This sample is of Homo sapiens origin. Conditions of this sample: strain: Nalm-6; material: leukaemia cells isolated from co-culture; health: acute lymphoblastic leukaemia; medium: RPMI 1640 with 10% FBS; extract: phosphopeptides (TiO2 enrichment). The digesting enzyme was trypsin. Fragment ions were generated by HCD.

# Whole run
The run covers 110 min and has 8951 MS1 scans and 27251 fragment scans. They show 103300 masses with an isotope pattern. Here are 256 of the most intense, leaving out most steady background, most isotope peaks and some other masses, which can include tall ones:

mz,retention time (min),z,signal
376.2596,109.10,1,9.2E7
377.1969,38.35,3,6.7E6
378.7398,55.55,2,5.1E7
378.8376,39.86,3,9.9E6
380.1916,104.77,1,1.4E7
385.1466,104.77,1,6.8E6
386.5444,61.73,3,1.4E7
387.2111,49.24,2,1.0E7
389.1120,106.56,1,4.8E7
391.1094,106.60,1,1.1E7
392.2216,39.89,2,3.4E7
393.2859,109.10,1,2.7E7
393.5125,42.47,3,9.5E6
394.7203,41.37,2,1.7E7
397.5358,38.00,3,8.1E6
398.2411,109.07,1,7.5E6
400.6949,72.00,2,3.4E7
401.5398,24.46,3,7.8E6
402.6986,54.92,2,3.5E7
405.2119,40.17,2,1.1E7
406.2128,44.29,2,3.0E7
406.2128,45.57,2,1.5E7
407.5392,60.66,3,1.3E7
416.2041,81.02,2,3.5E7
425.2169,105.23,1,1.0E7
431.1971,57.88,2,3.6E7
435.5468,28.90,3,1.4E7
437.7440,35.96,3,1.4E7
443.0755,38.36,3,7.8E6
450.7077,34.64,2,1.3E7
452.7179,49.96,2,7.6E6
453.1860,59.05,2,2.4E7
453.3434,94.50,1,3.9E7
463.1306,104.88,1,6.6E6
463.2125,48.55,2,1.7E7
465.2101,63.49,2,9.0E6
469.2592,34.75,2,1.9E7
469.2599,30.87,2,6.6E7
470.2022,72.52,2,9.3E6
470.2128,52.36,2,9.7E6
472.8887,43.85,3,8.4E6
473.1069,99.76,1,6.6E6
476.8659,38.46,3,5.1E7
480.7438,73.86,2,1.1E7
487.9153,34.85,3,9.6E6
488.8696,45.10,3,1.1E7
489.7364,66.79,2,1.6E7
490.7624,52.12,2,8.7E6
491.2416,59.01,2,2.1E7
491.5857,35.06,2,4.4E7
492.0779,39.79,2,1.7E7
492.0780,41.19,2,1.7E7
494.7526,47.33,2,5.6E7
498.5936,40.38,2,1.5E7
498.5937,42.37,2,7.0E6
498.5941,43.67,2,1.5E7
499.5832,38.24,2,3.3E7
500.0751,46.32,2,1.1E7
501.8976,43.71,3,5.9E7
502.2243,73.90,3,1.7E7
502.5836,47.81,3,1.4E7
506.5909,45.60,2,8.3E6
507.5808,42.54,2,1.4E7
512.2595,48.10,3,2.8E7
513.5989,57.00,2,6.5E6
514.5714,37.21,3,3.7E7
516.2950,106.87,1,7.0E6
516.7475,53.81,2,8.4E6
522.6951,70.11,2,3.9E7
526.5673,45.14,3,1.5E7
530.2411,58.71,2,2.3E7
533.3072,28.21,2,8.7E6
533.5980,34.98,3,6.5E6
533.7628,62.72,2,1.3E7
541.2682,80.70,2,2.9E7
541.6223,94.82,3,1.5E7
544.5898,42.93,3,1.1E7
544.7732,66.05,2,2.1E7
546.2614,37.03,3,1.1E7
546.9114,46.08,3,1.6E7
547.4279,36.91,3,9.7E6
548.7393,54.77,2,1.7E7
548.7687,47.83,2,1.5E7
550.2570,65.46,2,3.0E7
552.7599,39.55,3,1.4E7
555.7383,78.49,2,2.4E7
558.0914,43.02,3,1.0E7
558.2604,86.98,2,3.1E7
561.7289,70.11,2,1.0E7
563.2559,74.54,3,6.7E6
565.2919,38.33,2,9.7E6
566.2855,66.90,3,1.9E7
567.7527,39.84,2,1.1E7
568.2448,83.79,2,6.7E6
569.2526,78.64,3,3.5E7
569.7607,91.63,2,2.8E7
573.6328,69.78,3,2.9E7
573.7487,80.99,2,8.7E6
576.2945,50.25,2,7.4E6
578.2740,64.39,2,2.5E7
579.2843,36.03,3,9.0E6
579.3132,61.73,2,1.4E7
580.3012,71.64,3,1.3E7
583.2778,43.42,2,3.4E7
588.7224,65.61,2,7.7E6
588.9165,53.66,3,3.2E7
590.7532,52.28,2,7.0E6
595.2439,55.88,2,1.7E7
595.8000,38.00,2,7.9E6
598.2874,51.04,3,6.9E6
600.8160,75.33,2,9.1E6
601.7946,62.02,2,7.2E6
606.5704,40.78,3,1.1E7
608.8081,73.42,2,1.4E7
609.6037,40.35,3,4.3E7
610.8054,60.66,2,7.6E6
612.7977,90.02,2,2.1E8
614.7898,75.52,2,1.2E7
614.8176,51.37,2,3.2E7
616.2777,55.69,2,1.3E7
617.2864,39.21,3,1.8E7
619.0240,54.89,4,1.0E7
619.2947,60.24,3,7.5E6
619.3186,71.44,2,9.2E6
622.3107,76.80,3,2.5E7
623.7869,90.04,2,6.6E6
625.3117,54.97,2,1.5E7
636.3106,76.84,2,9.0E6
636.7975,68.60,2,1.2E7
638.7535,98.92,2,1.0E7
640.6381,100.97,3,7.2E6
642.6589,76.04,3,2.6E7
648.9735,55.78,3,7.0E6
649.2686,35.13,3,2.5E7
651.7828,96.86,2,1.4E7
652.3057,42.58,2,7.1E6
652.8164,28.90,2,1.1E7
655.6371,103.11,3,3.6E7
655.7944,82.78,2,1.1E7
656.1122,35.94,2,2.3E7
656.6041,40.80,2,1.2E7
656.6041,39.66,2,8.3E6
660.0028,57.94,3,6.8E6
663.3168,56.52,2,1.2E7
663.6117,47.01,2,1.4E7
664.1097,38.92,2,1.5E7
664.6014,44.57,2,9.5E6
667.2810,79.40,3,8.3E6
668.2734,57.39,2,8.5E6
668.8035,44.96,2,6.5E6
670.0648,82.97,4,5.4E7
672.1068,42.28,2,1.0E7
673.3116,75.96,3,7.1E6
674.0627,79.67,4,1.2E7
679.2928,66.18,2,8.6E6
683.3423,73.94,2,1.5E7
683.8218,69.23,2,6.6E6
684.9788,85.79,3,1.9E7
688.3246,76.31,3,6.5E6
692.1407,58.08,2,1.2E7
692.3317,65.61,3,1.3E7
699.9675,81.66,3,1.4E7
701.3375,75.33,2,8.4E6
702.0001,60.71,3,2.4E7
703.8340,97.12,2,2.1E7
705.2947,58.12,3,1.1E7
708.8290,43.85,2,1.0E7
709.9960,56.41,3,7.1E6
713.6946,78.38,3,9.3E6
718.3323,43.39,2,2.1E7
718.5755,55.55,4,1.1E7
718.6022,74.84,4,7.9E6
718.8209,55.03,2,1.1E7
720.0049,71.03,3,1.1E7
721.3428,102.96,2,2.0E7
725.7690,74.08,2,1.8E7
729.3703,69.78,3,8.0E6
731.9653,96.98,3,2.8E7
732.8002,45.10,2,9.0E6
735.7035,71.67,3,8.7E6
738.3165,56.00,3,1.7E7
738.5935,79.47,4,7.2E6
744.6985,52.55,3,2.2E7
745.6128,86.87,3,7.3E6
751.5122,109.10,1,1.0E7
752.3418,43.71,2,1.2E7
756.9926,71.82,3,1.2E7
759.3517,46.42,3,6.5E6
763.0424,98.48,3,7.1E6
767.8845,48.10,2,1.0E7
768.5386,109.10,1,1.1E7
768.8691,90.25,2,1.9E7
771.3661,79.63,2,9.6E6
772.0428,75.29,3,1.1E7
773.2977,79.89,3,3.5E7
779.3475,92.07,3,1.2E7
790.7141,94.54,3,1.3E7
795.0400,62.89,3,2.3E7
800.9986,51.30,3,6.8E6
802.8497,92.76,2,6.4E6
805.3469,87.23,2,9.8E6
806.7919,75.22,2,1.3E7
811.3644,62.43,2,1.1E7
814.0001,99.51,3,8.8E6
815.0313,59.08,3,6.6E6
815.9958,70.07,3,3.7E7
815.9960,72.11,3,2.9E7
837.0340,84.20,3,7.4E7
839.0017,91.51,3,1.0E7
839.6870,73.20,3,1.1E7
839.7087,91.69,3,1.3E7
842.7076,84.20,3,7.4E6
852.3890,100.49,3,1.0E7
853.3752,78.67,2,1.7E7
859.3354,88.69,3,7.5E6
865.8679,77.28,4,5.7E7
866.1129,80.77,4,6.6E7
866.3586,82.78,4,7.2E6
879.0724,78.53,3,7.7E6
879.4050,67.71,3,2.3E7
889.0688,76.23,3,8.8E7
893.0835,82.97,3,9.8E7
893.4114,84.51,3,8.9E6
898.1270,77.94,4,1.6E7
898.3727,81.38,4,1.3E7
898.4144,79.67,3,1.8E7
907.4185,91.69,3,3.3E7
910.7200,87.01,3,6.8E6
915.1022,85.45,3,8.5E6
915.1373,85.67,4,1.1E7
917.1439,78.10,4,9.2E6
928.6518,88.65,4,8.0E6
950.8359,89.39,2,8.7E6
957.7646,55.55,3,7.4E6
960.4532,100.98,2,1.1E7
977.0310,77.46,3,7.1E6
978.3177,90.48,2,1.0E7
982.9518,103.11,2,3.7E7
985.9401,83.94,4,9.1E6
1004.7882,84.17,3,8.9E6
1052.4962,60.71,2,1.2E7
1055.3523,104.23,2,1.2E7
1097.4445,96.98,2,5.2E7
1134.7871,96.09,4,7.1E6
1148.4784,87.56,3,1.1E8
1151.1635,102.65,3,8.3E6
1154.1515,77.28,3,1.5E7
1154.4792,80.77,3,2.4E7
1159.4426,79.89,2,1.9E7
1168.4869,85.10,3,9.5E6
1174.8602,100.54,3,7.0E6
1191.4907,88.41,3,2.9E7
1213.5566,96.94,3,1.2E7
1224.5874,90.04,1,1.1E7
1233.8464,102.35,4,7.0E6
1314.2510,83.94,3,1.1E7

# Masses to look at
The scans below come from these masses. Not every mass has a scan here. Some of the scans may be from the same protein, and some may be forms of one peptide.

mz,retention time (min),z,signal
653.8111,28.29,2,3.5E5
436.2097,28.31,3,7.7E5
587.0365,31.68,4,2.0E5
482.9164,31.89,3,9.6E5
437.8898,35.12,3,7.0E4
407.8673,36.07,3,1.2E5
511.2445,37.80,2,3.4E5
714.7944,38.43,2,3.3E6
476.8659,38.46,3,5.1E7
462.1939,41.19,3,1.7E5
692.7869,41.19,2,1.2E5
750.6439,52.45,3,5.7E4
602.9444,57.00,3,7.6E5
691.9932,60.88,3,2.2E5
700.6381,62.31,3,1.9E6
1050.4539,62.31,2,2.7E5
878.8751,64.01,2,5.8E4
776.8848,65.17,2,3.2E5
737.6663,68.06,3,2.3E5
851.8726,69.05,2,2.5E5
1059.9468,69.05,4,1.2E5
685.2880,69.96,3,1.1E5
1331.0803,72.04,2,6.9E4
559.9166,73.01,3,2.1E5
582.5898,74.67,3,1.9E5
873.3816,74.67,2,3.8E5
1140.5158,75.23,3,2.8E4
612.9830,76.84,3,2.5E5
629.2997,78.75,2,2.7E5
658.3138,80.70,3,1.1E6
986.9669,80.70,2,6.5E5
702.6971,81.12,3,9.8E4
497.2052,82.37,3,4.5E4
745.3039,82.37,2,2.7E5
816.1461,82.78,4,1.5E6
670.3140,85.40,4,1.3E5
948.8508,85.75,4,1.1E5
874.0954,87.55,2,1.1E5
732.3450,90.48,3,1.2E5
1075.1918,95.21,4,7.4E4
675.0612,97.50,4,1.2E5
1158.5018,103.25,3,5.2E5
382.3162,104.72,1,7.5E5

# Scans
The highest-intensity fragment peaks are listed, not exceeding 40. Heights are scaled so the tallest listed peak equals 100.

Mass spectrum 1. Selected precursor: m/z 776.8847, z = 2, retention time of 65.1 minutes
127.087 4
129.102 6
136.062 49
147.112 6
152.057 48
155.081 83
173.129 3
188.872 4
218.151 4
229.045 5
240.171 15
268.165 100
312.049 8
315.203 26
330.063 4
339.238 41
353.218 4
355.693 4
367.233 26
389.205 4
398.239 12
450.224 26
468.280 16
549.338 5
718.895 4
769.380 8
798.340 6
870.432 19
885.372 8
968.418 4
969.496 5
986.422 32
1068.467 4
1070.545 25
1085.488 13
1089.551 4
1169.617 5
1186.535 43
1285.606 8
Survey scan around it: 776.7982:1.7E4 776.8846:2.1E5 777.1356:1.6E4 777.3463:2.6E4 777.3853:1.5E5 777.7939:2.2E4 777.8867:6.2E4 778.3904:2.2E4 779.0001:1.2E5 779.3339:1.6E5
Top candidate: PGLVTVTSSQST[+79.9663]PAK 80%; PGLVTVTSSQS[+79.9663]TPAK 15%; PGLVTVTSS[+79.9663]QSTPAK 5%
The fragments leave the site open.
Fragment ions (top candidate): 147.112 y1 | 218.151 y2 | 315.203 y3 | 798.340 y7 | 885.372 y8 | 986.422 y9 | 1085.488 y10 | 1186.535 y11 | 1285.606 y12 | 155.081 b2 | 268.165 b3 | 367.233 b4 | 468.280 b5 | 129.102 y1-18 | 398.239 y4-98 | 968.418 y9-18 | 1068.467 y10-17 | 549.338 b6-18 | 127.087 a2 | 240.171 a3 | 339.238 a4 | 389.205 int(TVTS)

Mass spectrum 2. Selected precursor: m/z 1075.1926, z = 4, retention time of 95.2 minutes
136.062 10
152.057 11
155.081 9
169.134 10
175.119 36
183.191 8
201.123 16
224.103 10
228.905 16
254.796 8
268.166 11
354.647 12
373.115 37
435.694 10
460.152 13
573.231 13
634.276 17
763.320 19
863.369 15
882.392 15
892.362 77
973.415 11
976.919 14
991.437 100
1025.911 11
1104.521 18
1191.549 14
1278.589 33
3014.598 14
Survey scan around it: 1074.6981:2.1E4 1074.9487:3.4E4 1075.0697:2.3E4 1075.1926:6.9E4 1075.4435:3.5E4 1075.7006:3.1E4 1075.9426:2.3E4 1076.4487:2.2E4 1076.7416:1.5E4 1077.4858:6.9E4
Top candidate: LSSSEETESTQC[+57.0215]C[+57.0215]PGS[+79.9663]PVAQTESPC[+57.0215]DLSSIVEEENTDR as its M+2 isotope 40%; LSSSEETESTQC[+57.0215]C[+57.0215]PGSPVAQTES[+79.9663]PC[+57.0215]DLSSIVEEENTDR as its M+2 isotope 25%; LSSSEETES[+79.9663]TQC[+57.0215]C[+57.0215]PGSPVAQTESPC[+57.0215]DLSSIVEEENTDR as its M+2 isotope 5%; LSSSEETEST[+79.9663]QC[+57.0215]C[+57.0215]PGSPVAQTESPC[+57.0215]DLSSIVEEENTDR as its M+2 isotope 5%
The fragments leave the site open.
Fragment ions (top candidate): 175.119 y1 | 634.276 y5 | 763.320 y6 | 892.362 y7 | 991.437 y8 | 1104.521 y9 | 1191.549 y10 | 1278.589 y11 | 882.392 y15^2 | 201.123 b2 | 863.369 b8 | 973.415 y8-18 | 155.081 int(PG) | 268.166 int(PVA) | 373.115 int(PC[+57.0215]D) | 460.152 int(SPC[+57.0215]D) | 573.231 int(PC[+57.0215]DLS)

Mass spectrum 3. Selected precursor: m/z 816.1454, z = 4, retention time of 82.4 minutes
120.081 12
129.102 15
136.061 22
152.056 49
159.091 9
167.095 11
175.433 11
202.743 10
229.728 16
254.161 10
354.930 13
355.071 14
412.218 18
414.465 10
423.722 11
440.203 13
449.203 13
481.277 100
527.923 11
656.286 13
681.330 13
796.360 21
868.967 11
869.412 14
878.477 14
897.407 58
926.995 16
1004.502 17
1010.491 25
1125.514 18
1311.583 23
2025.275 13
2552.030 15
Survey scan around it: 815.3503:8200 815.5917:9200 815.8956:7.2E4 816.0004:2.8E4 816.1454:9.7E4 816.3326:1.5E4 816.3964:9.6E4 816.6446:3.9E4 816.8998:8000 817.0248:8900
Top candidate: RPTPNDDTLDEGVGLVHSNIATEHIPS[+79.9663]PAK as its M+1 isotope 85%
Fragment ions: 527.923 y14^3 | 254.161 b2 | 681.330 b6 | 796.360 b7 | 897.407 b8 | 449.203 b8^2 | 1010.491 b9 | 1125.514 b10 | 1311.583 b12 | 656.286 b12^2 | 129.102 y1-18 | 481.277 y5-98 | 440.203 b8-18^2 | 869.412 a8

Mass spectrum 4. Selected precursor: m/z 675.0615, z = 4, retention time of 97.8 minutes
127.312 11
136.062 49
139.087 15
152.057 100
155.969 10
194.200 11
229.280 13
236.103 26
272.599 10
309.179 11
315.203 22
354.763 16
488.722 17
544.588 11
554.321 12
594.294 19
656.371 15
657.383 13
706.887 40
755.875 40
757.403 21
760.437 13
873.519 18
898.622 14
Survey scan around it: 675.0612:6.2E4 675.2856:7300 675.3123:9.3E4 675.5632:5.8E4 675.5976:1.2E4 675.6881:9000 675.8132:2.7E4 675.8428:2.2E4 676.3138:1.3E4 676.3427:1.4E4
Top candidate: S[+79.9663]PS[+79.9663]PPLPTHIPPEPPRT[+79.9663]PPFPAK 40%; S[+79.9663]PSPPLPT[+79.9663]HIPPEPPRT[+79.9663]PPFPAK 5%
The fragments leave the site open.
Fragment ions (top candidate): 315.203 y3 | 656.371 y6 | 594.294 y10^2 | 755.875 y13^2 | 706.887 y13-98^2 | 488.722 b9-98^2

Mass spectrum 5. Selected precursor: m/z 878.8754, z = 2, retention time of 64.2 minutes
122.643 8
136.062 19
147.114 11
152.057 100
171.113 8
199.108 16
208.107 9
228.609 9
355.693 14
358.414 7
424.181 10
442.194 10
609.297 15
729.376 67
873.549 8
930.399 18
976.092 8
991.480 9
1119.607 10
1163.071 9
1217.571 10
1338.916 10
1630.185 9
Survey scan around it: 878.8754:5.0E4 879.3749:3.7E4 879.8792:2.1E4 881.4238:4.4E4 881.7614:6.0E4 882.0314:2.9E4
Top candidate: TPSSS[+79.9663]PPIT[+79.9663]PPASETK 55%; TPS[+79.9663]SSPPIT[+79.9663]PPASETK 20%; TPSS[+79.9663]SPPIT[+79.9663]PPASETK 15%
The fragments leave the site open.
Fragment ions (top candidate): 147.114 y1 | 729.376 y7 | 1217.571 y11 | 609.297 y11^2 | 199.108 b2 | 1119.607 y11-98 | 442.194 b5-98 | 930.399 b9-98 | 171.113 a2

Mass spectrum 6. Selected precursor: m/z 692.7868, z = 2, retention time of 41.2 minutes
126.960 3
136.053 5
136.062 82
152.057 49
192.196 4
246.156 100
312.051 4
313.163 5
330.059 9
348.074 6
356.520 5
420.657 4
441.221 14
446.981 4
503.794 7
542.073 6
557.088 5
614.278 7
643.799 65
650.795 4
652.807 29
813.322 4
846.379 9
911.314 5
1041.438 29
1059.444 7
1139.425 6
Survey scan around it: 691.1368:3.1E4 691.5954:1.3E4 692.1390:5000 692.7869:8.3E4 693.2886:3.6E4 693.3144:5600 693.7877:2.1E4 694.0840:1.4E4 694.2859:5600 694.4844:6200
Top candidate: S[+79.9663]RSQPC[+57.0215]DLDAR 85%
Fragment ions: 246.156 y2 | 846.379 y7 | 911.314 b7 | 1139.425 b9 | 313.163 b3-98 | 441.221 b4-98 | 813.322 b7-98 | 1041.438 b9-98 | 643.799 prec-98^2

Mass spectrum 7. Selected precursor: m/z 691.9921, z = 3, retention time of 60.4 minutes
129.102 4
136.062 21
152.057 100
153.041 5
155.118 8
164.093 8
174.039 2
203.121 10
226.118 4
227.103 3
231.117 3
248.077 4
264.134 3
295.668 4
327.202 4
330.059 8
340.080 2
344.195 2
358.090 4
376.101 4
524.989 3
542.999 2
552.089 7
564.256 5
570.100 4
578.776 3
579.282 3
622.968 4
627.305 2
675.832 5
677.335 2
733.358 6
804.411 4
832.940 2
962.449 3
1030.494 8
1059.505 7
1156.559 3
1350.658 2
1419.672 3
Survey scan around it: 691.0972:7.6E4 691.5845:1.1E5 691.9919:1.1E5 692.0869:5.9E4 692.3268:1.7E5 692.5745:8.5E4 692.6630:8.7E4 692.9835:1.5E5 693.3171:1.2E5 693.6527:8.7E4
Top candidate: VMPTKS[+79.9663]PPPPGGGNLGMNSR 80%; VMPT[+79.9663]KSPPPPGGGNLGMNSR 10%
The fragments leave the site open.
Fragment ions (top candidate): 564.256 y5 | 677.335 y6 | 962.449 y10 | 1059.505 y11 | 1156.559 y12 | 578.776 y12^2 | 627.305 y13^2 | 1350.658 y14 | 675.832 y14^2 | 231.117 b2 | 1419.672 y15-98 | 203.121 a2 | 579.282 y12^2 iso1

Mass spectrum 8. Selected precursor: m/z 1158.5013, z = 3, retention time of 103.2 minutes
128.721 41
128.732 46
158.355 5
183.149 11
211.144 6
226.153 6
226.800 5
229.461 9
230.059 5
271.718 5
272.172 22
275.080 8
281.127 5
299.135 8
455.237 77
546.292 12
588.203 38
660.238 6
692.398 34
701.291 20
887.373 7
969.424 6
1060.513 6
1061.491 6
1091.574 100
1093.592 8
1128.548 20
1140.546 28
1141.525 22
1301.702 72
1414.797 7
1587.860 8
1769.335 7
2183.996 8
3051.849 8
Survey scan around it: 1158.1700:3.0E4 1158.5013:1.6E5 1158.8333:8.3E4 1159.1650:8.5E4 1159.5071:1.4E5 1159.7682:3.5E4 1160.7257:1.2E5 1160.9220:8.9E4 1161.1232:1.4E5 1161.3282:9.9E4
Top candidate: C[+57.0215]NPSNSS[+79.9663]PSSAAC[+57.0215]APSC[+57.0215]AGDLPLPSNTPTFSIK as its M+1 isotope 30%; C[+57.0215]NPSNSSPS[+79.9663]SAAC[+57.0215]APSC[+57.0215]AGDLPLPSNTPTFSIK as its M+1 isotope 10%; C[+57.0215]NPSNSSPSSAAC[+57.0215]APS[+79.9663]C[+57.0215]AGDLPLPSNTPTFSIK as its M+1 isotope 10%; C[+57.0215]NPSNSSPSS[+79.9663]AAC[+57.0215]APSC[+57.0215]AGDLPLPSNTPTFSIK as its M+1 isotope 5%
The fragments leave the site open.
Fragment ions (top candidate): 692.398 y6 | 1091.574 y10 | 546.292 y10^2 | 1301.702 y12 | 1414.797 y13 | 275.080 b2 | 660.238 b6 | 281.127 int(NPS-18) | 299.135 int(NPS)

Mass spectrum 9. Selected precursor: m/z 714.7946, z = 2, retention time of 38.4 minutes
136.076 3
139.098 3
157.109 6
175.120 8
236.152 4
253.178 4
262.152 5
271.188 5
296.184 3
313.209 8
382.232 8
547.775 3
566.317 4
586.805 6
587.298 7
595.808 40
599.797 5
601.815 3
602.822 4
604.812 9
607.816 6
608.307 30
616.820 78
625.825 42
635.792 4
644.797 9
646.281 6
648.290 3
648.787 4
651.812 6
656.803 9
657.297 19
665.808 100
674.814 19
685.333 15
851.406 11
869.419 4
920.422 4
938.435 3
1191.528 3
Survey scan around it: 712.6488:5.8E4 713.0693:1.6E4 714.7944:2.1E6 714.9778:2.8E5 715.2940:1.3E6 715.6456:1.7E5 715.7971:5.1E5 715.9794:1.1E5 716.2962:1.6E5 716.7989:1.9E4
Top candidate: RRS[+79.9663]PS[+79.9663]PYYSR 99%
Fragment ions: 175.120 y1 | 262.152 y2 | 685.333 y5 | 313.209 b2 | 157.109 y1-18 | 851.406 y7-98 | 296.184 b2-17 | 382.232 b3-98 | 646.281 b5-98 | 665.808 prec-98^2 | 136.076 immonium Y

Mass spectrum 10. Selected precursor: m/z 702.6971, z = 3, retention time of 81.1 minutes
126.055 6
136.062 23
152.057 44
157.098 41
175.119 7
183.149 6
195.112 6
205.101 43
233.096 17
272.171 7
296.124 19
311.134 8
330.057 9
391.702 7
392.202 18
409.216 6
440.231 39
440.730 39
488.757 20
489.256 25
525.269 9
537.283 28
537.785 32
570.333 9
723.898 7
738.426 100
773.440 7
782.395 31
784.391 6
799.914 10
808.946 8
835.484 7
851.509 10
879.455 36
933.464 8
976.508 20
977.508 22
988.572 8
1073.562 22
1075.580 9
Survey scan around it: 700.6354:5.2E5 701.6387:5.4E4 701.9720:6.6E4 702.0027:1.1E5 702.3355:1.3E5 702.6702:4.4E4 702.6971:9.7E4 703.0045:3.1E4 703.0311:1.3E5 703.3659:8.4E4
Top candidate: TMEQAVQTASAHLPAPAAVGR 90%
Fragment ions: 175.119 y1 | 570.333 y6 | 738.426 y8 | 851.509 y9 | 988.572 y10 | 723.898 y15^2 | 808.946 y17^2 | 233.096 b2 | 205.101 a2 | 409.216 int(SAHL)

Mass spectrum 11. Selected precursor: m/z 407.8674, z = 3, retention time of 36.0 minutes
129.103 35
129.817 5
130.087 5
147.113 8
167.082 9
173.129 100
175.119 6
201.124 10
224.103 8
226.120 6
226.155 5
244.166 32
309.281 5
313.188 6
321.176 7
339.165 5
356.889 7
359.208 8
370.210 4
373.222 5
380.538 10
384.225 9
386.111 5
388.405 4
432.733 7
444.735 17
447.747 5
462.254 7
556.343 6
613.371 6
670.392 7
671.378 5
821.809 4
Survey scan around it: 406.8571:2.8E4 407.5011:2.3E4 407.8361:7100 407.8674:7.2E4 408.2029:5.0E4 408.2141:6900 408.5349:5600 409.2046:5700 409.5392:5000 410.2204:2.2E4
Top candidate: SLSS[+79.9663]PGGPSKPK 75%; SLS[+79.9663]SPGGPSKPK 20%
The fragments leave the site open.
Fragment ions (top candidate): 147.113 y1 | 244.166 y2 | 556.343 y5 | 613.371 y6 | 670.392 y7 | 384.225 y8^2 | 201.124 b2 | 129.103 y1-18 | 130.087 y1-17 | 226.155 y2-18 | 462.254 y10-98^2 | 173.129 a2 | 313.188 int(PSK) | 370.210 int(GPSK)

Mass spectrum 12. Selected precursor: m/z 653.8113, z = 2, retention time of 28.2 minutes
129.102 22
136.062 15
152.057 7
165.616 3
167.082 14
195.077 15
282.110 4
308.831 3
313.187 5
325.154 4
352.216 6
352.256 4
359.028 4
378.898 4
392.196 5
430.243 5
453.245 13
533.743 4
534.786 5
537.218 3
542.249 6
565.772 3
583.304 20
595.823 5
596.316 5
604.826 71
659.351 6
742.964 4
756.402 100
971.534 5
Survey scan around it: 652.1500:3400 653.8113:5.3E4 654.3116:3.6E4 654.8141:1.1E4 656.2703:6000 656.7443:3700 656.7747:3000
Top candidate: AS[+79.9663]PSKPASAPASR 98%
Fragment ions: 430.243 y4 | 659.351 y7 | 756.402 y8 | 971.534 y10 | 325.154 b4-98 | 453.245 b5-98 | 604.826 prec-98^2 | 313.187 int(PSK)

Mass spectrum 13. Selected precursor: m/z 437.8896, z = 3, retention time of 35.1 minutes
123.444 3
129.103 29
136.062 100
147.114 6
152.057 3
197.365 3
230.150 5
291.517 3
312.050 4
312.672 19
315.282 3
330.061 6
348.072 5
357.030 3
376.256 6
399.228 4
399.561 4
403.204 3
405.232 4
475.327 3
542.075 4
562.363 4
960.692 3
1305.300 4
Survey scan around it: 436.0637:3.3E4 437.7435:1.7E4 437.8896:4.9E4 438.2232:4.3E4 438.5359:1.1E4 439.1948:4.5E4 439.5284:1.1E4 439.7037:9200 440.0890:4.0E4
Top candidate: unassigned

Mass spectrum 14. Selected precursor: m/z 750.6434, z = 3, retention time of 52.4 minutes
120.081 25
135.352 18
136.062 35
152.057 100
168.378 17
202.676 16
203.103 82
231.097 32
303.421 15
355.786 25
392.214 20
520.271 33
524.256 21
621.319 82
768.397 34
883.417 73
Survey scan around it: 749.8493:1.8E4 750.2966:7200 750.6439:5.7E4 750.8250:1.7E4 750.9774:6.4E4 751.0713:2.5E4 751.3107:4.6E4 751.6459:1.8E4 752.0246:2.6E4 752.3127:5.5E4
Top candidate: TEGTAHSSNTS[+79.9663]DVDFTGASSAK 25%; TEGTAHSS[+79.9663]NTSDVDFTGASSAK 20%; TEGTAHS[+79.9663]SNTSDVDFTGASSAK 20%; TEGTAHSSNT[+79.9663]SDVDFTGASSAK 15%
The fragments leave the site open.
Fragment ions (top candidate): 392.214 y4 | 520.271 y6 | 621.319 y7 | 768.397 y8 | 883.417 y9 | 231.097 b2 | 203.103 a2 | 120.081 immonium F

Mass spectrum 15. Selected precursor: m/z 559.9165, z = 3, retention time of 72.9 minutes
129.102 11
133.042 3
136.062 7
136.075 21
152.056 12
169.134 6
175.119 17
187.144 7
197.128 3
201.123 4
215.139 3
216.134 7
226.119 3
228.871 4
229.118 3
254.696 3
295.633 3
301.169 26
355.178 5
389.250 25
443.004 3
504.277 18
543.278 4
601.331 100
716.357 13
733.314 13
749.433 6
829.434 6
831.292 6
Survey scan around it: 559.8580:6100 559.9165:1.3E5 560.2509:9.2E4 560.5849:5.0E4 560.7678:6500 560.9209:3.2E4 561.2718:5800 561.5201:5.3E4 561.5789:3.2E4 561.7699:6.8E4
Top candidate: SKSDS[+79.9663]YTLDPDTLR 40%; SKS[+79.9663]DSYTLDPDTLR 30%; SKSDSY[+79.9663]TLDPDTLR 20%
The fragments leave the site open.
Fragment ions (top candidate): 175.119 y1 | 389.250 y3 | 504.277 y4 | 601.331 y5 | 301.169 y5^2 | 716.357 y6 | 829.434 y7 | 216.134 b2 | 831.292 b7-18 | 187.144 int(TL-28) | 197.128 int(TL-18) | 201.123 int(LD-28) | 215.139 int(TL) | 229.118 int(LD) | 136.075 immonium Y

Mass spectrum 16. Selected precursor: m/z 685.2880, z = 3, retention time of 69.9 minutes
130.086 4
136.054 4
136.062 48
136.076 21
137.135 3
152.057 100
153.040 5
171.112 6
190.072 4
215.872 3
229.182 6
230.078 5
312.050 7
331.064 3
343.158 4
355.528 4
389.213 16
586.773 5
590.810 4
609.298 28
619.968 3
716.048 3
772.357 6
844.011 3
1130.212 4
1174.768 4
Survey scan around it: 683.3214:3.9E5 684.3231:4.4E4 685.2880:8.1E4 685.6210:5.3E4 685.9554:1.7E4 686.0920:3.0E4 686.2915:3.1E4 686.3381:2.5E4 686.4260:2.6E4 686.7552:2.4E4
Top candidate: IGGDAGTSLNS[+79.9663]NDYGYGGQK 40%; IGGDAGTS[+79.9663]LNSNDYGYGGQK 35%; IGGDAGT[+79.9663]SLNSNDYGYGGQK 15%
The fragments leave the site open.
Fragment ions (top candidate): 389.213 y4 | 609.298 y6 | 772.357 y7 | 171.112 b2 | 343.158 b4 | 130.086 y1-17 | 230.078 int(GGD) | 136.076 immonium Y

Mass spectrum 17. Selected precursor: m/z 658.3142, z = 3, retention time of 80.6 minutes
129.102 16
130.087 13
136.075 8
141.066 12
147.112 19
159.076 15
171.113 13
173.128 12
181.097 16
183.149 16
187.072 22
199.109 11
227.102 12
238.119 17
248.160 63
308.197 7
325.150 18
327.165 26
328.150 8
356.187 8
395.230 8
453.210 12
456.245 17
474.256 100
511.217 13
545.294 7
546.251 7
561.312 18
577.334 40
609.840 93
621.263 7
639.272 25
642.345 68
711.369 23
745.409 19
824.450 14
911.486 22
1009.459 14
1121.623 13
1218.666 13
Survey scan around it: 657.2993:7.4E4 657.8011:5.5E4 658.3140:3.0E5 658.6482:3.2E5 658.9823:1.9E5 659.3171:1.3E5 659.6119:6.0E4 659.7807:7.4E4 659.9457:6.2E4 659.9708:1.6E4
Top candidate: ADSGPTQPPLSLS[+79.9663]PAPETK 99%
Fragment ions: 147.112 y1 | 248.160 y2 | 474.256 y4 | 545.294 y5 | 642.345 y6 | 1009.459 y9 | 187.072 b2 | 129.102 y1-18 | 130.087 y1-17 | 456.245 y4-18 | 711.369 y7-98 | 356.187 y7-98^2 | 824.450 y8-98 | 911.486 y9-98 | 1121.623 y11-98 | 561.312 y11-98^2 | 1218.666 y12-98 | 609.840 y12-98^2 | 511.217 b6-18 | 639.272 b7-18 | 159.076 a2 | 171.113 int(PT-28) | 181.097 int(PT-18) | 199.109 int(PT) | 227.102 int(PE) | 308.197 int(PPL) | 327.165 int(PTQ) | 328.150 int(PET) | 395.230 int(PPLS)

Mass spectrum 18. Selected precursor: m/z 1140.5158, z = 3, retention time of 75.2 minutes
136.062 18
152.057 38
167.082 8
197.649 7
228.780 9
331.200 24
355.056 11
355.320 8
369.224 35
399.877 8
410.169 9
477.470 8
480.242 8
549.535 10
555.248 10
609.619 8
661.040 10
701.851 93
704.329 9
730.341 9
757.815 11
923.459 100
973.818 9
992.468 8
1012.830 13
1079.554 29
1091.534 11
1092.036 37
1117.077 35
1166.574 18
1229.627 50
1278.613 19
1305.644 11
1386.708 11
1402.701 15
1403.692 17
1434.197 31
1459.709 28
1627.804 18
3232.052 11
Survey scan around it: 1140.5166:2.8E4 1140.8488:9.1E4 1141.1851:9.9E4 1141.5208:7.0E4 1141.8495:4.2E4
Top candidate: GTEPS[+79.9663]PGGTPQPSRPVS[+79.9663]PAGPPEGVPEEAQPPR 55%; GTEPS[+79.9663]PGGTPQPS[+79.9663]RPVSPAGPPEGVPEEAQPPR 10%; GTEPSPGGT[+79.9663]PQPSRPVS[+79.9663]PAGPPEGVPEEAQPPR 10%; GT[+79.9663]EPSPGGTPQPSRPVS[+79.9663]PAGPPEGVPEEAQPPR 5%
The fragments leave the site open.
Fragment ions (top candidate): 369.224 y3 | 923.459 y8 | 1079.554 y10 | 1305.644 y12 | 1402.701 y13 | 701.851 y13^2 | 1459.709 y14 | 1627.804 y16 | 1278.613 y24^2 | 1117.077 y22-98^2 | 1229.627 y24-98^2 | 480.242 int(PPEGV)

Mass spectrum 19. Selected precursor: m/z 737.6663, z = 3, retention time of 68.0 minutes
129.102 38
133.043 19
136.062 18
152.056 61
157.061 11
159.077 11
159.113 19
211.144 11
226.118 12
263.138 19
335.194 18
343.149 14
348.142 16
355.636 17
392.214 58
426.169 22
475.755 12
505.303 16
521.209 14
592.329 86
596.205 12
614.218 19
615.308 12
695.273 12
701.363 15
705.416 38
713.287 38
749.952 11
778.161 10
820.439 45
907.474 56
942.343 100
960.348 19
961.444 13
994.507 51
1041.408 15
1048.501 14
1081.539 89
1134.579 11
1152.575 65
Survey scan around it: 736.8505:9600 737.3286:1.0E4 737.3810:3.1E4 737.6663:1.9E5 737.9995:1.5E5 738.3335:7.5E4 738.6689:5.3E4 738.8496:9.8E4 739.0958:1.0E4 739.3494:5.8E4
Top candidate: KGS[+79.9663]SSSVC[+57.0215]SVASSSDISLGSTK 40%; KGSS[+79.9663]SSVC[+57.0215]SVASSSDISLGSTK 40%; KGSSS[+79.9663]SVC[+57.0215]SVASSSDISLGSTK 15%
The fragments leave the site open.
Fragment ions (top candidate): 335.194 y3 | 392.214 y4 | 505.303 y5 | 592.329 y6 | 705.416 y7 | 820.439 y8 | 907.474 y9 | 994.507 y10 | 1081.539 y11 | 1152.575 y12 | 614.218 b6 | 713.287 b7 | 960.348 b9 | 129.102 y1-18 | 596.205 b6-18 | 615.308 b7-98 | 695.273 b7-18 | 348.142 b7-18^2 | 942.343 b9-18 | 961.444 b10-98 | 1041.408 b10-18 | 521.209 b10-18^2 | 159.077 int(AS) | 133.043 immonium C(cam)

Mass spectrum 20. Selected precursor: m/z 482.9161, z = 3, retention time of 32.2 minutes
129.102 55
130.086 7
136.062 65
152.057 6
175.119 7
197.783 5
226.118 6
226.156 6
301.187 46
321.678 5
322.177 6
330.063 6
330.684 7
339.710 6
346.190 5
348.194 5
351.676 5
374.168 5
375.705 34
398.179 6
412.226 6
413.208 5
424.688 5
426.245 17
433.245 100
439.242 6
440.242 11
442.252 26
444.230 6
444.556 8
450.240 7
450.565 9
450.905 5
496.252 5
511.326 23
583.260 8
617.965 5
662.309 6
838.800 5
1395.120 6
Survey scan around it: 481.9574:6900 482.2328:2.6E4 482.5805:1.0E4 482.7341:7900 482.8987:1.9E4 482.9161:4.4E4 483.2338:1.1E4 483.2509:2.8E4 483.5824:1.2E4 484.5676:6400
Top candidate: no peptide assigned

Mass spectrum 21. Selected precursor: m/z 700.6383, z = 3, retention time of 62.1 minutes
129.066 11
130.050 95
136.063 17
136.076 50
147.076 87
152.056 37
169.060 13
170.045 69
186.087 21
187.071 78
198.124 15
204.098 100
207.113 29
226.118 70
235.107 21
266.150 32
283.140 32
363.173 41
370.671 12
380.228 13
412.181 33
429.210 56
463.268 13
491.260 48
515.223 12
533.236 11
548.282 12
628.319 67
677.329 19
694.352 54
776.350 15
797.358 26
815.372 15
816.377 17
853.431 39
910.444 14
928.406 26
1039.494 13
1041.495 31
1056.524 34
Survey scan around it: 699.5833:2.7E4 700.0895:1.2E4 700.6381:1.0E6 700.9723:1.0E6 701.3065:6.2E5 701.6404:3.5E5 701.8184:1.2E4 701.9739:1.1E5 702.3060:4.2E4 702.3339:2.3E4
Top candidate: YAQTS[+79.9663]PQGMPQHPPAPQGQ 90%; YAQT[+79.9663]SPQGMPQHPPAPQGQ 5%
The fragments leave the site open.
Fragment ions (top candidate): 147.076 y1 | 204.098 y2 | 429.210 y4 | 694.352 y7 | 1056.524 y10 | 235.107 b2 | 129.066 y1-18 | 130.050 y1-17 | 186.087 y2-18 | 187.071 y2-17 | 412.181 y4-17 | 677.329 y7-17 | 1039.494 y10-17 | 533.236 b5-98 | 815.372 b8-98 | 207.113 a2 | 198.124 int(PQ-28) | 226.118 int(PQ) | 266.150 int(PPA) | 283.140 int(PQG) | 491.260 int(PPAPQ) | 548.282 int(PPAPQG) | 628.319 int(PQHPPA) | 136.076 immonium Y

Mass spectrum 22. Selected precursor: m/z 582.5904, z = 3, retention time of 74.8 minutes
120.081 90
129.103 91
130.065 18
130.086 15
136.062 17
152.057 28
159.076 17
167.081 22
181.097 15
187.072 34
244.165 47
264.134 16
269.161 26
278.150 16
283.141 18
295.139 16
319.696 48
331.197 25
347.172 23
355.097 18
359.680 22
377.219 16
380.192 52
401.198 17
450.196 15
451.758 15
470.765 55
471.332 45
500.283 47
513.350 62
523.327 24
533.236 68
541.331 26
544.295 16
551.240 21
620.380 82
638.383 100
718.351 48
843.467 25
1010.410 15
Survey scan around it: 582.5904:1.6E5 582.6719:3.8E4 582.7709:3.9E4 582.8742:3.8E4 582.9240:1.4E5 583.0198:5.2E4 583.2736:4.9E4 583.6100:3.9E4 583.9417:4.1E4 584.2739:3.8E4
Top candidate: GES[+79.9663]PPTPPGQPPIS[+79.9663]PK 65%; GESPPT[+79.9663]PPGQPPIS[+79.9663]PK 25%
The fragments leave the site open.
Fragment ions (top candidate): 244.165 y2 | 718.351 y6 | 359.680 y6^2 | 187.072 b2 | 129.103 y1-18 | 130.086 y1-17 | 523.327 y5-98 | 620.380 y6-98 | 451.758 y9-98^2 | 500.283 y10-98^2 | 450.196 b5-98 | 551.240 b6-98 | 1010.410 b10-18 | 159.076 a2 | 283.141 int(PGQ) | 380.192 int(PPGQ)

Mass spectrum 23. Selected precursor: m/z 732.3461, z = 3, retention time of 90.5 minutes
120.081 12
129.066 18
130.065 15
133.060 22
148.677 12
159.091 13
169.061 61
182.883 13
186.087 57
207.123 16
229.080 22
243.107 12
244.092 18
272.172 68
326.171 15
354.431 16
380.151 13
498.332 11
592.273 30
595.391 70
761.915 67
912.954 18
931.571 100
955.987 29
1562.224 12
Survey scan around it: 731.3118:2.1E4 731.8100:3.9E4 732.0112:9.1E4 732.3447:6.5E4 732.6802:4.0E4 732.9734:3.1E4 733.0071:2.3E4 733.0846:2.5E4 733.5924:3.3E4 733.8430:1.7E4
Top candidate: GQGESDPLDHEPAVS[+79.9663]PLLPR as its M+1 isotope 90%
Fragment ions: 272.172 y2 | 498.332 y4 | 595.391 y5 | 186.087 b2 | 243.107 b3 | 931.571 y9-98 | 761.915 y14-98^2 | 955.987 y18-98^2 | 169.061 b2-17 | 326.171 int(DPL) | 592.273 int(PLDHE)

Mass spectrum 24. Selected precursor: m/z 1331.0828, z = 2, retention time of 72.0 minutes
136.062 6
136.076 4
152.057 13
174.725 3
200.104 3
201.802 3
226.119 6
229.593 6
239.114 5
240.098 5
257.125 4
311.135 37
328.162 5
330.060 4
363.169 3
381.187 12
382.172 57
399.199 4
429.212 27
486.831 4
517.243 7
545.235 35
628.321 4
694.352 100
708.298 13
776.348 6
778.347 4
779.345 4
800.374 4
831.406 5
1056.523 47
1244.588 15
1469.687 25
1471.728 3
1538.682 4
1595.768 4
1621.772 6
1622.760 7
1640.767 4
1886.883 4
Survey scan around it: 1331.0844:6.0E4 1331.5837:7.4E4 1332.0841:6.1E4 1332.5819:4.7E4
Compared with scan 21, this peptide measures about 561.26 Da heavier. The peaks in common include that scan's y4, y7 and y10.
Top candidate: QQAAYYAQTS[+79.9663]PQGMPQHPPAPQGQ 75%; QQAAYYAQT[+79.9663]SPQGMPQHPPAPQGQ 15%
The fragments leave the site open.
Fragment ions (top candidate): 429.212 y4 | 694.352 y7 | 831.406 y8 | 1056.523 y10 | 1244.588 y12 | 1469.687 y14 | 257.125 b2 | 328.162 b3 | 399.199 b4 | 239.114 b2-18 | 240.098 b2-17 | 311.135 b3-17 | 381.187 b4-18 | 382.172 b4-17 | 545.235 b5-17 | 708.298 b6-17 | 778.347 b7-18 | 200.104 int(QA) | 226.119 int(PQ) | 363.169 int(YAQ) | 628.321 int(PQHPPA) | 136.076 immonium Y

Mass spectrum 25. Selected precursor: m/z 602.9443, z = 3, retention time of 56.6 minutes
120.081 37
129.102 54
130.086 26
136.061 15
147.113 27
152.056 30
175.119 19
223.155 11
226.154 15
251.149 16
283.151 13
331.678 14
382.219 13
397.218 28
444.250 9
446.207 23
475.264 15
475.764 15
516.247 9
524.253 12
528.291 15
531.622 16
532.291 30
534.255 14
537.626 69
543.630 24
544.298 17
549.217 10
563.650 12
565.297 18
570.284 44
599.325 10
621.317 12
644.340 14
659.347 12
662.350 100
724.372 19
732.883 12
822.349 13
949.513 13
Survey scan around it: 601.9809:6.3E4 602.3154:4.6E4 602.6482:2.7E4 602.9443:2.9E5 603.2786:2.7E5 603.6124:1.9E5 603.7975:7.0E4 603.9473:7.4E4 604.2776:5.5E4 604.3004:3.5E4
Top candidate: RGS[+79.9663]VSSVS[+79.9663]PKPPSSFK 65%; RGS[+79.9663]VS[+79.9663]SVSPKPPSSFK 10%
The fragments leave the site open.
Fragment ions (top candidate): 147.113 y1 | 565.297 y5 | 283.151 y5^2 | 662.350 y6 | 331.678 y6^2 | 444.250 y8^2 | 129.102 y1-18 | 130.086 y1-17 | 644.340 y6-18 | 382.219 b4-98 | 549.217 b5-18 | 822.349 b8-98 | 524.253 b10-98^2 | 570.284 prec-98^3 | 226.154 int(PK) | 516.247 int(PPSSF) | 120.081 immonium F

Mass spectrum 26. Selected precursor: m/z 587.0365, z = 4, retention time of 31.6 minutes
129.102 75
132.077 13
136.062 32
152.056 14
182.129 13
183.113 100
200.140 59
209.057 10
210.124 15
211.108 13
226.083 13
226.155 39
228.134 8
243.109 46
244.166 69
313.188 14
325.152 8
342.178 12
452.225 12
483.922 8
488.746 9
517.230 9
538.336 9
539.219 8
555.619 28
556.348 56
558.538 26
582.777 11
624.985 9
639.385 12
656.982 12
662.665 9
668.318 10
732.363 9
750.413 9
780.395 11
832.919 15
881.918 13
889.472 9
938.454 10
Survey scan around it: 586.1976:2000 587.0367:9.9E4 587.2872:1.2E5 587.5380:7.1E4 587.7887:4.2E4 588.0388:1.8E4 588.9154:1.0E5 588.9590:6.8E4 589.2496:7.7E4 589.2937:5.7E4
Top candidate: QVNQISGAHNTSDKQT[+79.9663]PSKPK 80%
Fragment ions: 244.166 y2 | 556.348 y5 | 881.918 y16^2 | 938.454 y17^2 | 228.134 b2 | 342.178 b3 | 129.102 y1-18 | 226.155 y2-18 | 538.336 y5-18 | 639.385 y6-98 | 488.746 y8-17^2 | 832.919 y16-98^2 | 889.472 y17-98^2 | 210.124 b2-18 | 211.108 b2-17 | 325.152 b3-17 | 452.225 b4-18 | 780.395 b8-18 | 200.140 a2 | 582.777 prec-17^4 | 243.109 int(NQ) | 313.188 int(PSK)

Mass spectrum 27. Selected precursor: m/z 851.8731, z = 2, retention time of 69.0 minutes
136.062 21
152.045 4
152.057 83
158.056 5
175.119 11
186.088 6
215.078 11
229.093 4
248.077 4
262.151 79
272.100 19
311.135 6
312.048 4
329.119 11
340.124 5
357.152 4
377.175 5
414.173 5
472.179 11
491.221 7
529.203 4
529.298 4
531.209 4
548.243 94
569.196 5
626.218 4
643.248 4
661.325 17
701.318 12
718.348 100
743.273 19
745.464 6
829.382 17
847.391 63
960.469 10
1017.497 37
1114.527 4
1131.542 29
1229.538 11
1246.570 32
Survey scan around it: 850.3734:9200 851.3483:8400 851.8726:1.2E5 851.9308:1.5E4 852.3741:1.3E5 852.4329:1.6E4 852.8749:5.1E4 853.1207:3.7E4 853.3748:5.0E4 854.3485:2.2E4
Top candidate: unidentified

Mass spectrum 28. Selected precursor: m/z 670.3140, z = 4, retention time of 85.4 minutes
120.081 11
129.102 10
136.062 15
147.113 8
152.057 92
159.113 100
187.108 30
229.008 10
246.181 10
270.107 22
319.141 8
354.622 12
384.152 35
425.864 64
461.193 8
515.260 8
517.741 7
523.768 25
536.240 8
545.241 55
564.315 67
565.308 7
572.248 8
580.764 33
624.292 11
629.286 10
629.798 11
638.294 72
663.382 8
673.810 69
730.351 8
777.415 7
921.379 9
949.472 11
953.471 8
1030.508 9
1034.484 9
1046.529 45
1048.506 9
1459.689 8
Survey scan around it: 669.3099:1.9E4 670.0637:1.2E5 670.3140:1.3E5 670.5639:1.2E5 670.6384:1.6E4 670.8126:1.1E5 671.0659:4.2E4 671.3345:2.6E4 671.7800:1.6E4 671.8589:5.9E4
Top candidate: no confident match

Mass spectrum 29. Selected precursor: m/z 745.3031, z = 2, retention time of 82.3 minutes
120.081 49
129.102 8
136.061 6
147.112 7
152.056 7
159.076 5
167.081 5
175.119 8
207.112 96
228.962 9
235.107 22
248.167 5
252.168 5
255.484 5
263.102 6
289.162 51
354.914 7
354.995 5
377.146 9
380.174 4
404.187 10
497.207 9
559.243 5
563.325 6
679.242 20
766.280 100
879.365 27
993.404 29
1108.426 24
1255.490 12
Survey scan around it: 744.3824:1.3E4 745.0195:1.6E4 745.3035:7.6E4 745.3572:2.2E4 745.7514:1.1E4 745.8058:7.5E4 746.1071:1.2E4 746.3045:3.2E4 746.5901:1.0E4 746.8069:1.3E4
Top candidate: SFFDNISC[+57.0215]DDNR 99%
Fragment ions: 175.119 y1 | 289.162 y2 | 404.187 y3 | 679.242 y5 | 766.280 y6 | 879.365 y7 | 993.404 y8 | 1108.426 y9 | 1255.490 y10 | 235.107 b2 | 497.207 b4 | 207.112 a2 | 263.102 int(FD) | 377.146 int(FDN) | 120.081 immonium F

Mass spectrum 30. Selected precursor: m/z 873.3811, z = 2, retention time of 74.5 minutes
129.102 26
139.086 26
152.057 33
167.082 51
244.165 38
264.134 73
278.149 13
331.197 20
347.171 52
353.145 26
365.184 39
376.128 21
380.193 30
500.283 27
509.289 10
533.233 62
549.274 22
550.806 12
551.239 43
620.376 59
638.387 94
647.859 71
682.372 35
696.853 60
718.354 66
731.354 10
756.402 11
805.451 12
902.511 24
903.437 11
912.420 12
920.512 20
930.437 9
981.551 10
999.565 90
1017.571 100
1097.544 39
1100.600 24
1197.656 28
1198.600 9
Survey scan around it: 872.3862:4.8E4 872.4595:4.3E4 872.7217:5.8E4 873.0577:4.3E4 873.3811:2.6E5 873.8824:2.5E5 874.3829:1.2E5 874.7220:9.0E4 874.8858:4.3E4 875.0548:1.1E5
Top candidate: GES[+79.9663]PPTPPGQPPIS[+79.9663]PK 99%
Fragment ions: 244.165 y2 | 718.354 y6 | 903.437 y8 | 1097.544 y10 | 549.274 y10^2 | 1198.600 y11 | 696.853 y13^2 | 129.102 y1-18 | 620.376 y6-98 | 805.451 y8-98 | 902.511 y9-98 | 999.565 y10-98 | 500.283 y10-98^2 | 1100.600 y11-98 | 550.806 y11-98^2 | 1197.656 y12-98 | 647.859 y13-98^2 | 731.354 y14-98^2 | 353.145 b4-98 | 551.239 b6-98 | 930.437 b10-98 | 380.193 int(PPGQ)

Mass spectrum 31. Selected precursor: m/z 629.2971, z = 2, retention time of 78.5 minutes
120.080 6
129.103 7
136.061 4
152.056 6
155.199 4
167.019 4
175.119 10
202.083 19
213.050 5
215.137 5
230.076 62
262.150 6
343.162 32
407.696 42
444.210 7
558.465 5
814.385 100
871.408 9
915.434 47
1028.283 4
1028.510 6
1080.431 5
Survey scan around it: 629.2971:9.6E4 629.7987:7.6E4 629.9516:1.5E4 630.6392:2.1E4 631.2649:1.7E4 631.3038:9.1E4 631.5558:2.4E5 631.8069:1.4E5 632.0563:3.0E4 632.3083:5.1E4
Top candidate: NDITPY[+79.9663]LVSR 99%
Fragment ions: 175.119 y1 | 262.150 y2 | 814.385 y6 | 407.696 y6^2 | 915.434 y7 | 1028.510 y8 | 230.076 b2 | 343.162 b3 | 444.210 b4 | 213.050 b2-17 | 202.083 a2 | 215.137 int(IT)

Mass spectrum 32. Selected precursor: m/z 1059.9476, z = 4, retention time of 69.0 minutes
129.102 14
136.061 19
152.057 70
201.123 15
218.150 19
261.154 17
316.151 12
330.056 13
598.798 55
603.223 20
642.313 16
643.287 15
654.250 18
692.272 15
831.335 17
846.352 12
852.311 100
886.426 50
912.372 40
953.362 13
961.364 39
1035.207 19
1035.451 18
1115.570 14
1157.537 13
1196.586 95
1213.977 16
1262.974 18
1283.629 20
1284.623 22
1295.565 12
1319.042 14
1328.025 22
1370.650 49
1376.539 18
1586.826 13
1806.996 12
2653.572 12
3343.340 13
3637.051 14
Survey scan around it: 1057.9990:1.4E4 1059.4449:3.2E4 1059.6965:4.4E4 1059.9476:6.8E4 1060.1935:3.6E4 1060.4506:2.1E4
Top candidate: no reliable match

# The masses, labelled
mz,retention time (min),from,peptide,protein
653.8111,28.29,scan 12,AS[+79.9663]PSKPASAPASR,MAP4
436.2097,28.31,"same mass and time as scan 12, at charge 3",AS[+79.9663]PSKPASAPASR,MAP4
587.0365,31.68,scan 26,QVNQISGAHNTSDKQT[+79.9663]PSKPK (uncertain),"DTL, if the peptide is right"
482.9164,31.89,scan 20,not assigned,-
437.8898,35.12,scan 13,not assigned,-
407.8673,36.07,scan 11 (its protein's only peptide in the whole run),SLSS[+79.9663]PGGPSKPK (site uncertain),ASPSCR1 (rests on one peptide)
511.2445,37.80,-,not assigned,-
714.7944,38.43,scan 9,RRS[+79.9663]PS[+79.9663]PYYSR,TRA2A (or a close relative)
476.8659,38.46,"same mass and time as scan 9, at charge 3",RRS[+79.9663]PS[+79.9663]PYYSR,TRA2A (or a close relative)
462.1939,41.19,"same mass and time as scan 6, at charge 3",S[+79.9663]RSQPC[+57.0215]DLDAR,FAM53C
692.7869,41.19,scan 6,S[+79.9663]RSQPC[+57.0215]DLDAR,FAM53C
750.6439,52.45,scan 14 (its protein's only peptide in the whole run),TEGTAHSSNTS[+79.9663]DVDFTGASSAK (only a guess),"MTF2, if the peptide is right (rests on one peptide)"
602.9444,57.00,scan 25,RGS[+79.9663]VSSVS[+79.9663]PKPPSSFK (uncertain),"DTL, if the peptide is right"
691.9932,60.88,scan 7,VMPTKS[+79.9663]PPPPGGGNLGMNSR (site uncertain),MEF2A
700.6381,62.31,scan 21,YAQTS[+79.9663]PQGMPQHPPAPQGQ (site uncertain),FUBP1
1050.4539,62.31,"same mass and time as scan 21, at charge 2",YAQTS[+79.9663]PQGMPQHPPAPQGQ (site uncertain),FUBP1
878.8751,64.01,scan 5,TPSSS[+79.9663]PPIT[+79.9663]PPASETK (site uncertain),DTL
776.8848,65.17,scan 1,PGLVTVTSSQST[+79.9663]PAK (site uncertain),DTL
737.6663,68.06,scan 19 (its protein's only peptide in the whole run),KGS[+79.9663]SSSVC[+57.0215]SVASSSDISLGSTK (site uncertain),HECTD1 (rests on one peptide)
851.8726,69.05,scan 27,not assigned,-
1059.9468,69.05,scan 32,not assigned,-
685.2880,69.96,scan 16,IGGDAGTSLNS[+79.9663]NDYGYGGQK (site uncertain),FUBP1
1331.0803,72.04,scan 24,QQAAYYAQTS[+79.9663]PQGMPQHPPAPQGQ (site uncertain),FUBP1
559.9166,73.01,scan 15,SKSDS[+79.9663]YTLDPDTLR (site uncertain),MYCBP2
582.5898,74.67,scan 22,GES[+79.9663]PPTPPGQPPIS[+79.9663]PK (site uncertain),INPP5D
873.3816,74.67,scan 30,GES[+79.9663]PPTPPGQPPIS[+79.9663]PK,INPP5D
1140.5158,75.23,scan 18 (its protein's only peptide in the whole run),GTEPS[+79.9663]PGGTPQPSRPVS[+79.9663]PAGPPEGVPEEAQPPR (site uncertain),BCL7C (rests on one peptide)
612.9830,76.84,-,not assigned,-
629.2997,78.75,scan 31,NDITPY[+79.9663]LVSR,PRP4K
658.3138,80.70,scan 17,ADSGPTQPPLSLS[+79.9663]PAPETK,SEC16A
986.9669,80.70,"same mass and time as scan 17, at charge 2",ADSGPTQPPLSLS[+79.9663]PAPETK,SEC16A
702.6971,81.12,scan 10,TMEQAVQTASAHLPAPAAVGR,LSM14A
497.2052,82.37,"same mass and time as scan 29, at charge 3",SFFDNISC[+57.0215]DDNR,LSM14A
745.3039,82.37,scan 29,SFFDNISC[+57.0215]DDNR,LSM14A
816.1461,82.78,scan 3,RPTPNDDTLDEGVGLVHSNIATEHIPS[+79.9663]PAK as its M+1 isotope,HMGCS1
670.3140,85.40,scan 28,not assigned,-
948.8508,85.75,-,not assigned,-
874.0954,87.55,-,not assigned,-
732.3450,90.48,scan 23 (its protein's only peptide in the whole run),GQGESDPLDHEPAVS[+79.9663]PLLPR as its M+1 isotope,ABL1 (rests on one peptide)
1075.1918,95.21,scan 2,LSSSEETESTQC[+57.0215]C[+57.0215]PGS[+79.9663]PVAQTESPC[+57.0215]DLSSIVEEENTDR as its M+2 isotope (only a guess),"AKAP13, if the peptide is right"
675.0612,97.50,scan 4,S[+79.9663]PS[+79.9663]PPLPTHIPPEPPRT[+79.9663]PPFPAK (only a guess),"PHACTR4, if the peptide is right"
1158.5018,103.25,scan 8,C[+57.0215]NPSNSS[+79.9663]PSSAAC[+57.0215]APSC[+57.0215]AGDLPLPSNTPTFSIK as its M+1 isotope (only a guess),"DTL, if the peptide is right"
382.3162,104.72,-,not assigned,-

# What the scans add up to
- Scans 1 and 5: 2 peptides of Denticleless protein homolog (DTL, Q9NZJ0). These scans cover residues 418-432 and 508-523 of its 730 residues. Scans 8, 25 and 26 may belong here too.
- Scans 10 and 29: 2 peptides of Protein LSM14 homolog A (LSM14A, Q8ND56). These scans cover residues 194-214 and 368-379 of its 463 residues.
- Scans 16, 21 and 24: 3 peptides of Far upstream element-binding protein 1 (FUBP1, Q96AE4). These scans cover residues 45-64 and 621-644 of its 644 residues.